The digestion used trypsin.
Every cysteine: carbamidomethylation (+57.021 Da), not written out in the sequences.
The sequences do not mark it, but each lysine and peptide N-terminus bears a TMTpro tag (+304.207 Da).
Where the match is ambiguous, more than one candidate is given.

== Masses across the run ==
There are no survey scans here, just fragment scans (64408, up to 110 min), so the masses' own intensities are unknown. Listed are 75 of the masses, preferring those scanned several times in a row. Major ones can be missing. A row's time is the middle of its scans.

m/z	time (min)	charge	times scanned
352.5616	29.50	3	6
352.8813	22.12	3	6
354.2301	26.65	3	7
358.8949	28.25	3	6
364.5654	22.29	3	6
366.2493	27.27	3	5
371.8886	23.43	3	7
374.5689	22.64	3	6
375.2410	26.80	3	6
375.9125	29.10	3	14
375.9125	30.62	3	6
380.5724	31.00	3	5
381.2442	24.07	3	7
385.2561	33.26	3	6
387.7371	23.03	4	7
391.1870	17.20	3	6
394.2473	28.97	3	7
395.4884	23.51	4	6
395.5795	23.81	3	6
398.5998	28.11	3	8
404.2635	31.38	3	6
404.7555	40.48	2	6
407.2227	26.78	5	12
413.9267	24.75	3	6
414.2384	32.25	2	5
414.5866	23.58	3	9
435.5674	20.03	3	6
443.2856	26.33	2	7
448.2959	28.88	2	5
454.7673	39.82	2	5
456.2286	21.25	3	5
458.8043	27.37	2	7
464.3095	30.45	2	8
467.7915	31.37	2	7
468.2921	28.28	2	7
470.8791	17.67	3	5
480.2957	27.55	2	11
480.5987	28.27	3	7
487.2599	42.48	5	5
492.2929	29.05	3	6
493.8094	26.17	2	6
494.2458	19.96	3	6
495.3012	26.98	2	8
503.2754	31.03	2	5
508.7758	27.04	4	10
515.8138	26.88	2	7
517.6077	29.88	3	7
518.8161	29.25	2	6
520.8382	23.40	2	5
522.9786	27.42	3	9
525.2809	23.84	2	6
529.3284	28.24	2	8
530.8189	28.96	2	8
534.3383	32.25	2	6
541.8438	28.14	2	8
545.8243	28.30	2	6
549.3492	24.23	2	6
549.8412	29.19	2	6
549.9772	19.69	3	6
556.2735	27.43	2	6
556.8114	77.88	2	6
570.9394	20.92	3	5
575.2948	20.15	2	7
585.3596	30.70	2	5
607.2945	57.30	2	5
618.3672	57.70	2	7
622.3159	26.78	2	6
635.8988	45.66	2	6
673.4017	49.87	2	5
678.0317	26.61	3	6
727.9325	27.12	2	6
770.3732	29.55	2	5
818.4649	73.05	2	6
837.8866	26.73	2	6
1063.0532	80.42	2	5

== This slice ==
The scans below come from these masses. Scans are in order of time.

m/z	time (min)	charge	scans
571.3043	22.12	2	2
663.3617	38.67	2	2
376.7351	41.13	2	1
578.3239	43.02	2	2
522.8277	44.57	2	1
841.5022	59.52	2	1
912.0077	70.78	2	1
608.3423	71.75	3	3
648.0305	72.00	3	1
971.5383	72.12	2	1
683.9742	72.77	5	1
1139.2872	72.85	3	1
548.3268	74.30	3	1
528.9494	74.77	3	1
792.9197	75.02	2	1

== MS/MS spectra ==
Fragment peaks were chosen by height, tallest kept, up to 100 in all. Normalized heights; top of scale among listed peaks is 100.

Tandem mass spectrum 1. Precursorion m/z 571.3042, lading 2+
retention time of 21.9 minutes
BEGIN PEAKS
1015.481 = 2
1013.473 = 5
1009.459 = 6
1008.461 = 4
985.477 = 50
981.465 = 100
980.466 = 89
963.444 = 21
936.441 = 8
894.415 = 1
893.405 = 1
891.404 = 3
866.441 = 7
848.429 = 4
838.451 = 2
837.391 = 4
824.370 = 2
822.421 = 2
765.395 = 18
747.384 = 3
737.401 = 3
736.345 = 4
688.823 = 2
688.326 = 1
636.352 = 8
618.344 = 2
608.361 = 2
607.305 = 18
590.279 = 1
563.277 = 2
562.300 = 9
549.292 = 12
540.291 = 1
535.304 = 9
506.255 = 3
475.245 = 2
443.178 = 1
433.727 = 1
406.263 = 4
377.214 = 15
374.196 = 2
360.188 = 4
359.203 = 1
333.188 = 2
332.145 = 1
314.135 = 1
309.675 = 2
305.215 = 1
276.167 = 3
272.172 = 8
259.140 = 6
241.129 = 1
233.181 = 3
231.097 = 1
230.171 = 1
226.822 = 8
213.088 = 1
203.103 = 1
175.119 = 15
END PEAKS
What it could be:
1) TETETTR (high, 99%)
Peak annotations: 607.305 (y(5)); 765.395 (b(4)); 377.214 (y(3)); 175.119 (y(1)); 562.300 (parent-H2O^2); 535.304 (b(2)); 636.352 (b(3)); 866.441 (b(5)); 259.140 (y(2)-NH3); 360.188 (y(3)-NH3); 736.345 (y(6)); 848.429 (b(5)-H2O); 406.263 (b(1)); 506.255 (y(4)); 276.167 (y(2)); 737.401 (a(4)); 747.384 (b(4)-H2O); 618.344 (b(3)-H2O); 608.361 (a(3)); 838.451 (a(5)); 314.135 (int. TET-H2O); 332.145 (int. TET); 305.215 (cleaved tag); 590.279 (y(5)-NH3); 359.203 (y(3)-H2O)

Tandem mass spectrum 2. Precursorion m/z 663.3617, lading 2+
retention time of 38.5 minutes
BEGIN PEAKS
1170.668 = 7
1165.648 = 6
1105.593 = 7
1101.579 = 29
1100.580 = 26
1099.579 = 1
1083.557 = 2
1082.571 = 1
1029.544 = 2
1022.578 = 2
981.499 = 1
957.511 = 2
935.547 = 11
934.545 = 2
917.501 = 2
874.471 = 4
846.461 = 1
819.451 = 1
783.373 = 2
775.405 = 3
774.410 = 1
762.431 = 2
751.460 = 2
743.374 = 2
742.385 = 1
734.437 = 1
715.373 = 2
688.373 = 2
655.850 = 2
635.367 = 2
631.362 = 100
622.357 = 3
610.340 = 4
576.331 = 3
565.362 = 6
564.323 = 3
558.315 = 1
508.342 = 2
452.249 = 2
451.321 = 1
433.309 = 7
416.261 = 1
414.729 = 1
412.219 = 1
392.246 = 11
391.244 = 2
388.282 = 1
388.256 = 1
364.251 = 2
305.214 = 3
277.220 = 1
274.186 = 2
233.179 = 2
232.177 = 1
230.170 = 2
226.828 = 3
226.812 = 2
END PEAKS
What it could be:
1) M(ox)VSNASALGR (fairly high, 90%)
Peak annotations: 631.362 (parent-CH4SO^2); 874.471 (y(9)); 775.405 (y(8)); 305.214 (cleaved tag); 688.373 (y(7)); 917.501 (b(7)-CH4SO); 452.249 (b(1)); 981.499 (b(7)); 416.261 (y(4)); 846.461 (b(6)-CH4SO)
Looks chimeric with: SPSSVGGK/2 at m/z 663.90, with 451.321 (y(1)); 508.342 (y(2)); 565.362 (y(3)); 576.331 (b(3)); 751.460 (y(5)); 762.431 (b(5)); 819.451 (b(6)); 935.547 (y(7))

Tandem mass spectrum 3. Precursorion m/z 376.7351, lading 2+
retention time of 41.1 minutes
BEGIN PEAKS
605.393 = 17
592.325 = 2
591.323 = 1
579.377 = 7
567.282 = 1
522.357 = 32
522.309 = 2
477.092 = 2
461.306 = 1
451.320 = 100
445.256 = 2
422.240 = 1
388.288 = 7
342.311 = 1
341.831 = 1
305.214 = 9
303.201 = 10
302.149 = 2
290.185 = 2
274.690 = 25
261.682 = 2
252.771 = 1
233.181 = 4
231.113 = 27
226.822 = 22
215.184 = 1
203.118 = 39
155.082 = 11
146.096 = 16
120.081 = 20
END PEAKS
What it could be: no reliable match

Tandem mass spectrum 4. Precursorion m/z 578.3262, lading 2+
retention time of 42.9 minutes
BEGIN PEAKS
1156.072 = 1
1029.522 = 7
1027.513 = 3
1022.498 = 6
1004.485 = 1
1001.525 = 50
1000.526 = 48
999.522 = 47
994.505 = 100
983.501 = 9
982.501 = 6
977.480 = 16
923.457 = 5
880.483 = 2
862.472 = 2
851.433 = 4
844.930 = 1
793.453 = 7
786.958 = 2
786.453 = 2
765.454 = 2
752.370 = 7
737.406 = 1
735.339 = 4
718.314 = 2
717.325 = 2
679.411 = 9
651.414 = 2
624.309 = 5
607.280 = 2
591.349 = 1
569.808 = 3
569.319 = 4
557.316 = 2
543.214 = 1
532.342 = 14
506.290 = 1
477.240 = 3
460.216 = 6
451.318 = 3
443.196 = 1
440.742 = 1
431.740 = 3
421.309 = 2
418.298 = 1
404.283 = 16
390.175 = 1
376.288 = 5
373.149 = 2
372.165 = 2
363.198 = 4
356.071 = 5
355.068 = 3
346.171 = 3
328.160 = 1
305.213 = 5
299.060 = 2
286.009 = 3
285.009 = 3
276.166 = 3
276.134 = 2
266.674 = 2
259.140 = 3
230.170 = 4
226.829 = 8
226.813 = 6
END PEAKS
What it could be:
1) VQFNSTR (high, 99%)
Peak annotations: 404.283 (b(1)); 532.342 (b(2)); 679.411 (b(3)); 793.453 (b(4)); 752.370 (y(6)); 460.216 (y(4)-NH3); 376.288 (a(1)); 305.213 (cleaved tag); 624.309 (y(5)); 569.319 (parent-H2O^2); 363.198 (y(3)); 735.339 (y(6)-NH3); 346.171 (y(3)-NH3); 569.808 (parent-NH3^2); 259.140 (y(2)-NH3); 276.166 (y(2)); 477.240 (y(4)); 862.472 (b(5)-H2O); 880.483 (b(5)); 651.414 (a(3)); 607.280 (y(5)-NH3); 765.454 (a(4)); 390.175 (int. QFN)

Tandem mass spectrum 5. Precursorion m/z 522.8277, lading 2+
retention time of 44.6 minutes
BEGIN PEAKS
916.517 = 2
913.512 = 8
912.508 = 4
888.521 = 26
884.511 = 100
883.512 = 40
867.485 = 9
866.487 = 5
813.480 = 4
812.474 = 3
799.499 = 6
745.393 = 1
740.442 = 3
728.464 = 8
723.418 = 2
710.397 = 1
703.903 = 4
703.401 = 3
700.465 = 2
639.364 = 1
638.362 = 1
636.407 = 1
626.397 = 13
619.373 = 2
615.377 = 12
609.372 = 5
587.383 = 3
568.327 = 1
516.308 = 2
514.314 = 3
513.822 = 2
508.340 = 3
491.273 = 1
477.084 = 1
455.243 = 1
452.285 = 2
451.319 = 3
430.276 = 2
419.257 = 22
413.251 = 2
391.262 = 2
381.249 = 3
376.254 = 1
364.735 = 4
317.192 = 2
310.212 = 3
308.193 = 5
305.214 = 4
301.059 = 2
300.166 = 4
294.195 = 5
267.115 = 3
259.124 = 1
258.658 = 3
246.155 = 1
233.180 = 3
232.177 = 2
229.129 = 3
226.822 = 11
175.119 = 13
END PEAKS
What it could be:
1) NPVLAAR (high, 99%)
Peak annotations: 419.257 (b(1)); 175.119 (y(1)); 626.397 (y(6)); 615.377 (b(3)); 728.464 (b(4)); 799.499 (b(5)); 609.372 (y(6)-NH3); 300.166 (y(3)-NH3); 305.214 (cleaved tag); 381.249 (int. PVLA); 229.129 (y(2)-NH3); 310.212 (int. PVL); 514.314 (parent-NH3^2); 587.383 (a(3)); 391.262 (a(1)); 430.276 (y(4)); 513.822 (parent-H2O^2); 516.308 (b(2)); 317.192 (y(3)); 452.285 (int. PVLAA); 700.465 (a(4)); 413.251 (y(4)-NH3); 246.155 (y(2))

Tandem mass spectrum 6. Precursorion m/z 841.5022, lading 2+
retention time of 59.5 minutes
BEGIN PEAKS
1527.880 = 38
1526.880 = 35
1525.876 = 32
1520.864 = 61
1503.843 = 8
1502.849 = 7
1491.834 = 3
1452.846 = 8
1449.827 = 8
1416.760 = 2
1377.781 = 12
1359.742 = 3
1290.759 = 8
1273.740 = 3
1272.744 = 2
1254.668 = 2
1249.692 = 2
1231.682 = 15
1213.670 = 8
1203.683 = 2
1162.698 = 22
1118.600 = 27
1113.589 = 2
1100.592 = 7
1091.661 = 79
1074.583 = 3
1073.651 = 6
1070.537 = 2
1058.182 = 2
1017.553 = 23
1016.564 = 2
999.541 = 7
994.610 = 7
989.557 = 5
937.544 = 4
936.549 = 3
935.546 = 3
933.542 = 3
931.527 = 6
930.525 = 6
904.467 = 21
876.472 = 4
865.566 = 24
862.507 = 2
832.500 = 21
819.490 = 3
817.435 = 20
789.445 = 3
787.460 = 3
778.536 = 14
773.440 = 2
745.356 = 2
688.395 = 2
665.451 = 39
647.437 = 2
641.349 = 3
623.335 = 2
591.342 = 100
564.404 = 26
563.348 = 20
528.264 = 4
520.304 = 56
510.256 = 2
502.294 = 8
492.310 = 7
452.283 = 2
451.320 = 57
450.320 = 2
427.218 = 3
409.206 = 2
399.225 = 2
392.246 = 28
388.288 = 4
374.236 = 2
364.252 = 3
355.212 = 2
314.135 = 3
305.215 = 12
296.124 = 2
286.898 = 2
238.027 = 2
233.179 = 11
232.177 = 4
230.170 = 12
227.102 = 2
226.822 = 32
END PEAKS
What it could be:
1) SQAPESLTLK (high, 99%)
Peak annotations: 591.342 (b(3)); 1091.661 (y(7)); 451.320 (y(1)); 520.304 (b(2)); 665.451 (y(3)); 392.246 (b(1)); 1118.600 (b(8)); 564.404 (y(2)); 865.566 (y(5)); 1017.553 (b(7)); 1162.698 (y(8)); 904.467 (b(6)); 832.500 (parent-H2O^2); 563.348 (a(3)); 817.435 (b(5)); 1231.682 (b(9)); 778.536 (y(4)); 305.215 (cleaved tag); 1290.759 (y(9)); 502.294 (b(2)-H2O); 1213.670 (b(9)-H2O); 994.610 (y(6)); 1100.592 (b(8)-H2O); 999.541 (b(7)-H2O); 492.310 (a(2)); 1073.651 (y(7)-H2O); 989.557 (a(7)); 528.264 (int. PESLT); 876.472 (a(6)); 364.252 (a(1)); 641.349 (int. PESLTL); 789.445 (a(5)); 1273.740 (y(9)-NH3); 314.135 (int. PES); 427.218 (int. PESL); 227.102 (int. PE); 1203.683 (a(9)); 1272.744 (y(9)-H2O); 688.395 (b(4)); 647.437 (y(3)-H2O); 296.124 (int. PES-H2O)

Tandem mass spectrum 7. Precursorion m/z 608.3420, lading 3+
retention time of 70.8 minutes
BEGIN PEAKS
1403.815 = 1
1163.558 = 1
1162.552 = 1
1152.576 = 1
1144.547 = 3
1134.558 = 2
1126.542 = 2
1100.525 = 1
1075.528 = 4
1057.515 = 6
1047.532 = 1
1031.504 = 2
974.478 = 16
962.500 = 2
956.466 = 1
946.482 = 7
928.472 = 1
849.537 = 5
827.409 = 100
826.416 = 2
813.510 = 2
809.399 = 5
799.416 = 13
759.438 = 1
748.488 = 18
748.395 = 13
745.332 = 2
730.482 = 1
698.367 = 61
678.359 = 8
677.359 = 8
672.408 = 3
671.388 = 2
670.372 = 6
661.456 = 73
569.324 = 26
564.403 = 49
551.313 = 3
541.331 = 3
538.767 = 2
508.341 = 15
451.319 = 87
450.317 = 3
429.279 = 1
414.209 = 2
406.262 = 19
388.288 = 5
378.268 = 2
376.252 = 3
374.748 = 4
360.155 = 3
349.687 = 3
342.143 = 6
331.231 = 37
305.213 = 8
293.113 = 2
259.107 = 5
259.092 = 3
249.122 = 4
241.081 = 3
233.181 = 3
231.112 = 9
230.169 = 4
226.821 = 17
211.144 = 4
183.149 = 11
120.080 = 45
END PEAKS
What it could be:
1) TYEEFTSPLK (high, 99%)
Peak annotations: 827.409 (b(4)); 451.319 (y(1)); 661.456 (y(3)); 698.367 (b(3)); 564.403 (y(2)); 120.080 (imm. F); 331.231 (y(3)^2); 569.324 (b(2)); 406.262 (b(1)); 748.488 (y(4)); 974.478 (b(5)); 799.416 (a(4)); 183.149 (int. PL-CO); 231.112 (int. FT-H2O); 305.213 (cleaved tag); 946.482 (a(5)); 1057.515 (b(6)-H2O); 670.372 (a(3)); 809.399 (b(4)-H2O); 849.537 (y(5)); 374.748 (y(4)^2); 1075.528 (b(6)); 249.122 (int. FT); 211.144 (int. PL); 551.313 (b(2)-H2O); 541.331 (a(2)); 1144.547 (b(7)-H2O); 241.081 (int. EE-H2O); 259.092 (int. EE); 378.268 (a(1)); 293.113 (int. YE); 1134.558 (a(7)); 1047.532 (a(6)); 1163.558 (b(7) M+1); 1162.552 (b(7)); 956.466 (b(5)-H2O); 730.482 (y(4)-H2O)

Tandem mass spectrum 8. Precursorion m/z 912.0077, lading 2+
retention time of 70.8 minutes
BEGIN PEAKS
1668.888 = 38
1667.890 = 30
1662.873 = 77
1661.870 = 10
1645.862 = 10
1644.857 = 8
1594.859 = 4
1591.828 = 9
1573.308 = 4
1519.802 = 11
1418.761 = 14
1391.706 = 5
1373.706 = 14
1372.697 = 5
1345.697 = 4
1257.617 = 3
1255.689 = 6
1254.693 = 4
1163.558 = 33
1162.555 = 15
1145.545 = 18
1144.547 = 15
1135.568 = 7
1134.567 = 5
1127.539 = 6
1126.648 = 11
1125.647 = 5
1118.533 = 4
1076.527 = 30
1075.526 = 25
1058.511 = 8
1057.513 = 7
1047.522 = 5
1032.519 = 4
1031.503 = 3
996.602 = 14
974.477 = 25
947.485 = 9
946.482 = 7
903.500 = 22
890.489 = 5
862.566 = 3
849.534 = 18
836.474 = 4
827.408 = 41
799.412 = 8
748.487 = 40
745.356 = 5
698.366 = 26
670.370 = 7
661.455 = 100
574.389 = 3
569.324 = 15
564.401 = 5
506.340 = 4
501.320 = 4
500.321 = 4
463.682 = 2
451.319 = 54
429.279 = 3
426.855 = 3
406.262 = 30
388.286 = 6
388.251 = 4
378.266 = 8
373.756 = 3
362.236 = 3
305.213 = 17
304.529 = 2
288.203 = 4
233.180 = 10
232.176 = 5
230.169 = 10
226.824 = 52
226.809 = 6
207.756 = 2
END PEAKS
Same neutral mass as scan 7, in a different charge state and at about the same time. Shared peaks include scan 7's b(5), b(6), b(7), y(1), y(2), y(3), y(4) and y(5).
What it could be:
1) TYEEFTSPLK (high, 99%)
Peak annotations: 661.455 (y(3)); 451.319 (y(1)); 827.408 (b(4)); 748.487 (y(4)); 406.262 (b(1)); 1076.527 (b(6) M+1); 698.366 (b(3)); 974.477 (b(5)); 1075.526 (b(6)); 903.500 (parent-NH3^2); 849.534 (y(5)); 1145.545 (b(7)-H2O M+1); 305.213 (cleaved tag); 1144.547 (b(7)-H2O); 1162.555 (b(7)); 569.324 (b(2)); 996.602 (y(6)); 1058.511 (b(6)-H2O M+1); 378.266 (a(1)); 799.412 (a(4)); 946.482 (a(5)); 1057.513 (b(6)-H2O); 670.370 (a(3)); 1255.689 (y(8) M+1); 1125.647 (y(7)); 1134.567 (a(7)); 564.401 (y(2)); 1372.697 (b(9)); 1047.522 (a(6)); 1254.693 (y(8))

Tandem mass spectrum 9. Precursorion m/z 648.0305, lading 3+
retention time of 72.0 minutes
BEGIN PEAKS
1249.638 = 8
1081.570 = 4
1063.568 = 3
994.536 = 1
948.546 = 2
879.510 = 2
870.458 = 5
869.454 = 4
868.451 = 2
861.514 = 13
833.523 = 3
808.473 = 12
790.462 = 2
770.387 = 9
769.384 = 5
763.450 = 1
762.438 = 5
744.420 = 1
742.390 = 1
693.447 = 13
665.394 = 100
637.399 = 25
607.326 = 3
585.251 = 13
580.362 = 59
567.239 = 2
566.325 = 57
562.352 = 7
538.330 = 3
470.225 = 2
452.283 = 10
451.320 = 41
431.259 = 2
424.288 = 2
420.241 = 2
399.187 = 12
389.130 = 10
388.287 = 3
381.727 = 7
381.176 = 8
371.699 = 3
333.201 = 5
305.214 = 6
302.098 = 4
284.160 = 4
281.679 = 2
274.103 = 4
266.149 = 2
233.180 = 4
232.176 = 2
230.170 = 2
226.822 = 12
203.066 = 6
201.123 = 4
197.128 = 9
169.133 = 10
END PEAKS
What it could be:
1) FNVPVSDADIEK (high, 99%)
Peak annotations: 665.394 (b(3)); 580.362 (y(2)); 566.325 (b(2)); 451.320 (y(1)); 637.399 (a(3)); 693.447 (y(3)); 585.251 (int. PVSDAD); 861.514 (b(5)); 399.187 (int. PVSD); 808.473 (y(4)); 389.130 (int. SDAD); 452.283 (b(1)); 169.133 (int. VP-CO); 197.128 (int. VP); 1249.638 (b(9)); 562.352 (y(2)-H2O); 203.066 (int. SD); 305.214 (cleaved tag); 284.160 (int. PVS); 274.103 (int. SDA); 1081.570 (y(7)); 302.098 (int. DAD); 1063.568 (b(7)); 833.523 (a(5)); 538.330 (a(2)); 879.510 (y(5)); 266.149 (int. PVS-H2O); 424.288 (a(1)); 790.462 (y(4)-H2O); 470.225 (int. PVSDA); 281.679 (y(2)-H2O^2); 948.546 (b(6)); 994.536 (y(6))

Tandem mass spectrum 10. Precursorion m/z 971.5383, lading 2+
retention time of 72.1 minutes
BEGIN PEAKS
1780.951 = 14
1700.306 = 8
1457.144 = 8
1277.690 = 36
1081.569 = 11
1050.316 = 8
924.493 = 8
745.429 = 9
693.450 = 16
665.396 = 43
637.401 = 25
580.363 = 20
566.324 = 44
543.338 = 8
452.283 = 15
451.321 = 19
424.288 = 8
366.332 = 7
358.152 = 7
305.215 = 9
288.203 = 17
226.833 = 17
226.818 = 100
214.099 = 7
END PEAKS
The same neutral mass as scan 9, at another charge and at about the same time. Shared peaks include that scan's b(1), b(2), b(3), y(1), y(2), y(3) and y(7).
What it could be:
1) FNVPVSDADIEK (high, 99%)
Peak annotations: 566.324 (b(2)); 665.396 (b(3)); 1277.690 (y(9)); 637.401 (a(3)); 580.363 (y(2)); 451.321 (y(1)); 693.450 (y(3)); 452.283 (b(1)); 1081.569 (y(7)); 305.215 (cleaved tag); 424.288 (a(1))

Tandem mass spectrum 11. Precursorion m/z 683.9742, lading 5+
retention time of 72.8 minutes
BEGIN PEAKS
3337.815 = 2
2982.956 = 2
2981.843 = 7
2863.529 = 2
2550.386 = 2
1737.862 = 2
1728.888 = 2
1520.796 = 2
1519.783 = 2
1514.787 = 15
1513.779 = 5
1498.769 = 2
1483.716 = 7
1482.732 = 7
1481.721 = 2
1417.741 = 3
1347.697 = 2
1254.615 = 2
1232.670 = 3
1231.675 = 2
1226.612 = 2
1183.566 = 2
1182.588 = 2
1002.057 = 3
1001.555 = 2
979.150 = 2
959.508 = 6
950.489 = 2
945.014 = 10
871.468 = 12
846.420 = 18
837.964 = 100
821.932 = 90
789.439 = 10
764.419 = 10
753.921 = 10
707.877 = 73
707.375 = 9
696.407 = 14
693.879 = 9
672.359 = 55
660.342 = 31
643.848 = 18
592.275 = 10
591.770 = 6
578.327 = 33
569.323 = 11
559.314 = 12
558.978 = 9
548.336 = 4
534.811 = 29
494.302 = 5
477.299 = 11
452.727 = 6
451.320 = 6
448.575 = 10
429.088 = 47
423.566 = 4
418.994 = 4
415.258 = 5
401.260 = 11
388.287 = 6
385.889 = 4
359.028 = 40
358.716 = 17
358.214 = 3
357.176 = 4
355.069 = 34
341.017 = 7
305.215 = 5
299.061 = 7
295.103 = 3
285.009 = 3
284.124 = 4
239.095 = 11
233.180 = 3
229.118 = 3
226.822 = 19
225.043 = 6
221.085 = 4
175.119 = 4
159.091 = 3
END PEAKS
What it could be:
1) SEKDSMGAIDVPADKLWGAQTQR (high, 99%)
Peak annotations: 837.964 (y(12)^2); 821.932 (b(10)^2); 707.877 (b(8)^2); 672.359 (b(7)^2); 578.327 (b(5)^2); 660.342 (y(6)); 534.811 (b(4)^2); 643.848 (b(6)^2); 846.420 (y(7)); 696.407 (y(9)^2); 559.314 (y(12)^3 M+1); 871.468 (b(11)^2); 569.323 (b(5)-H2O^2); 477.299 (b(3)^2); 764.419 (b(9)^2); 753.921 (y(10)^2); 945.014 (y(14)^2); 789.439 (y(11)^2); 558.978 (y(12)^3); 959.508 (y(8)); 305.215 (cleaved tag); 284.124 (int. PAD); 357.176 (int. GAID); 548.336 (int. KD); 175.119 (y(1)); 229.118 (int. ID); 1002.057 (y(15)^2 M+1); 159.091 (imm. W); 1001.555 (y(15)^2)

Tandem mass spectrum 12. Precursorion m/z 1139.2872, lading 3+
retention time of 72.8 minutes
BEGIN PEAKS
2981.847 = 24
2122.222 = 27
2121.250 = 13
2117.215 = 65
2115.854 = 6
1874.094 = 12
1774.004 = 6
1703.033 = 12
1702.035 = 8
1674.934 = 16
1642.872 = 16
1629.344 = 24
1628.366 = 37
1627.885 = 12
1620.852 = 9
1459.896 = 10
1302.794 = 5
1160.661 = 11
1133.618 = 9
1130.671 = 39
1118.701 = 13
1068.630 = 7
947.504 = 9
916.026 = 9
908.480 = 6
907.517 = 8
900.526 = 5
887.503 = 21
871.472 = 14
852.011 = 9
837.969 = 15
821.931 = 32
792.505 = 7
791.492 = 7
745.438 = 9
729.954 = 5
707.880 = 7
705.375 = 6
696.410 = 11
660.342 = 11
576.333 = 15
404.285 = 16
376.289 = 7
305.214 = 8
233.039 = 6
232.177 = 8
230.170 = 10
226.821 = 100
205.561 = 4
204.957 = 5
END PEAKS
Same neutral mass as scan 11, at another charge and at about the same time. Recurring here: that scan's b(8)^2, b(10)^2, b(11)^2, y(6), y(9)^2 and y(12)^2.
What it could be:
1) SEKDSMGAIDVPADKLWGAQTQR (fairly high, 90%)
Peak annotations: 821.931 (b(10)^2); 887.503 (y(13)^2); 1642.872 (b(10)); 1674.934 (y(12)); 837.969 (y(12)^2); 871.472 (b(11)^2); 660.342 (y(6)); 696.410 (y(9)^2); 1133.618 (parent-NH3^3); 305.214 (cleaved tag); 707.880 (b(8)^2); 1068.630 (b(4)); 1774.004 (y(13))

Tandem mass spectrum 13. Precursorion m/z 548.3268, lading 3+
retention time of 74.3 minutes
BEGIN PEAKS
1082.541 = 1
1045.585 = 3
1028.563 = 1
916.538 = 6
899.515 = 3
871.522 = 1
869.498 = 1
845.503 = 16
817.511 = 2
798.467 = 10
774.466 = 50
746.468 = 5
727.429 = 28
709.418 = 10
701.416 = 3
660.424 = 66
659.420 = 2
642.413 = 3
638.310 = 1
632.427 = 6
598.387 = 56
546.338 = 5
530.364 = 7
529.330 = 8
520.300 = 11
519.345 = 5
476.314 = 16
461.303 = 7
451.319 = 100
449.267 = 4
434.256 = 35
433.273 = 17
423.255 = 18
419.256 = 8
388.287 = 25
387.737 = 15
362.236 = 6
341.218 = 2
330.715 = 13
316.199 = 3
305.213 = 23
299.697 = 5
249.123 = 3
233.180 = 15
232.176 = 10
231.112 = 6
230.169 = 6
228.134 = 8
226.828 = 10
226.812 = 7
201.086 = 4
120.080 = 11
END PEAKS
What it could be:
1) ELINAAEFK (high, 99%)
Peak annotations: 451.319 (y(1)); 660.424 (b(3)); 598.387 (y(2)); 774.466 (b(4)); 434.256 (b(1)); 727.429 (y(3)); 305.213 (cleaved tag); 845.503 (b(5)); 120.080 (imm. F); 709.418 (y(3)-H2O); 798.467 (y(4)); 529.330 (b(2)-H2O); 228.134 (int. IN); 632.427 (a(3)); 916.538 (b(6)); 519.345 (a(2)); 746.468 (a(4)); 299.697 (y(2)^2); 201.086 (int. AE); 642.413 (b(3)-H2O); 1045.585 (b(7)); 899.515 (b(6)-NH3); 817.511 (a(5)); 341.218 (int. LIN); 869.498 (y(5)); 1028.563 (b(7)-NH3)

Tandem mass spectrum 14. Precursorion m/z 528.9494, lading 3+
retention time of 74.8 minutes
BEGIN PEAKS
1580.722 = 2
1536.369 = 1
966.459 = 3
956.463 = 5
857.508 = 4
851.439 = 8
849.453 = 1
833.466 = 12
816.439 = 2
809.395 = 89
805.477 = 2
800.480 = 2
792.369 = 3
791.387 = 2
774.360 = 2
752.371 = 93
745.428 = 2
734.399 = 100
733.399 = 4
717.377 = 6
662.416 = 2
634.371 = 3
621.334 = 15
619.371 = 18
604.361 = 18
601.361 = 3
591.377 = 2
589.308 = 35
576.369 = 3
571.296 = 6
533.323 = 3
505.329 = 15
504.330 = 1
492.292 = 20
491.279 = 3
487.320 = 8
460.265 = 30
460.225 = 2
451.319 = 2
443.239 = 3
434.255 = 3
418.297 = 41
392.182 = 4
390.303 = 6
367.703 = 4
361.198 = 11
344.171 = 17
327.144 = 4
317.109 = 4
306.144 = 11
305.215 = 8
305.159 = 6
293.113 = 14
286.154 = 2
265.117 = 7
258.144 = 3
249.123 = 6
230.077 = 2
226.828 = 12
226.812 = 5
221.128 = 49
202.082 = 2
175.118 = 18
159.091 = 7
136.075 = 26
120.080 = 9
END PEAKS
What it could be:
1) LSNDVYEVWR (high, 99%)
Peak annotations: 734.399 (b(4)); 752.371 (y(5)); 418.297 (b(1)); 589.308 (y(4)); 460.265 (y(3)); 136.075 (imm. Y); 619.371 (b(3)); 175.118 (y(1)); 344.171 (y(2)-NH3); 505.329 (b(2)); 293.113 (int. YE); 833.466 (b(5)); 361.198 (y(2)); 487.320 (b(2)-H2O); 851.439 (y(6)); 305.215 (cleaved tag); 265.117 (int. YE-CO); 159.091 (imm. W); 390.303 (a(1)); 717.377 (b(4)-NH3); 571.296 (y(4)-H2O); 317.109 (int. SND); 392.182 (int. VYE); 443.239 (y(3)-NH3); 601.361 (b(3)-H2O); 966.459 (y(7)); 286.154 (y(4)-H2O^2); 591.377 (a(3)); 202.082 (int. SN); 230.077 (int. ND); 805.477 (a(5)); 816.439 (b(5)-NH3)

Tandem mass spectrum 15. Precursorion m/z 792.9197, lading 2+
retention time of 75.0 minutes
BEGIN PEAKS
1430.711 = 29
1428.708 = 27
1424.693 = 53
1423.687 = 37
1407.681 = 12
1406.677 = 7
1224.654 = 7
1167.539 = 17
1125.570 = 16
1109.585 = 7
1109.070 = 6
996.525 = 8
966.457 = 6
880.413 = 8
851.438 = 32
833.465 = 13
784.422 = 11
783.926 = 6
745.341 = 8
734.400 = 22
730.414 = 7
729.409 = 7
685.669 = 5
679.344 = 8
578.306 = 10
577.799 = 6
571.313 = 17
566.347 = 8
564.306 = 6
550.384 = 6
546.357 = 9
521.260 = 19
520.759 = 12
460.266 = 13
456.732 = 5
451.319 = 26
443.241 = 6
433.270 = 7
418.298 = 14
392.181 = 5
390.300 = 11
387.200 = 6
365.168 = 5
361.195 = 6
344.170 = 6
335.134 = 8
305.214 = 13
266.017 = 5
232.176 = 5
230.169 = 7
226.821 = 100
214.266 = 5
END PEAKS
The same neutral mass as scan 14, at another charge and at about the same time. Recurring here: scan 14's b(1), b(4), b(5), y(2), y(3), y(6) and y(7).
What it could be:
1) LSNDVYEVWR (high, 99%)
Peak annotations: 851.438 (y(6)); 734.400 (b(4)); 1167.539 (y(9)); 1125.570 (b(7)); 418.298 (b(1)); 833.465 (b(5)); 305.214 (cleaved tag); 460.266 (y(3)); 784.422 (parent-H2O^2 M+1); 390.300 (a(1)); 996.525 (b(6)); 1224.654 (b(8)); 783.926 (parent-H2O^2); 443.241 (y(3)-NH3); 361.195 (y(2)); 344.170 (y(2)-NH3); 966.457 (y(7)); 392.181 (int. VYE)

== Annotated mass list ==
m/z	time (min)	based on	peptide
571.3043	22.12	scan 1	TETETTR
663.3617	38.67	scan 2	M(ox)VSNASALGR
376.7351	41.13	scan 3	no label
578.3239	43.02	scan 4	VQFNSTR
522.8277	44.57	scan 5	NPVLAAR
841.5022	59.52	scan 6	SQAPESLTLK
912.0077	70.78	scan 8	TYEEFTSPLK
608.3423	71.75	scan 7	TYEEFTSPLK
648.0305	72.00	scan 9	FNVPVSDADIEK
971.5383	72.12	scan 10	FNVPVSDADIEK
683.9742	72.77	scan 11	SEKDSMGAIDVPADKLWGAQTQR
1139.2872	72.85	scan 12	SEKDSMGAIDVPADKLWGAQTQR
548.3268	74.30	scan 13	ELINAAEFK
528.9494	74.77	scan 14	LSNDVYEVWR
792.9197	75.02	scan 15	LSNDVYEVWR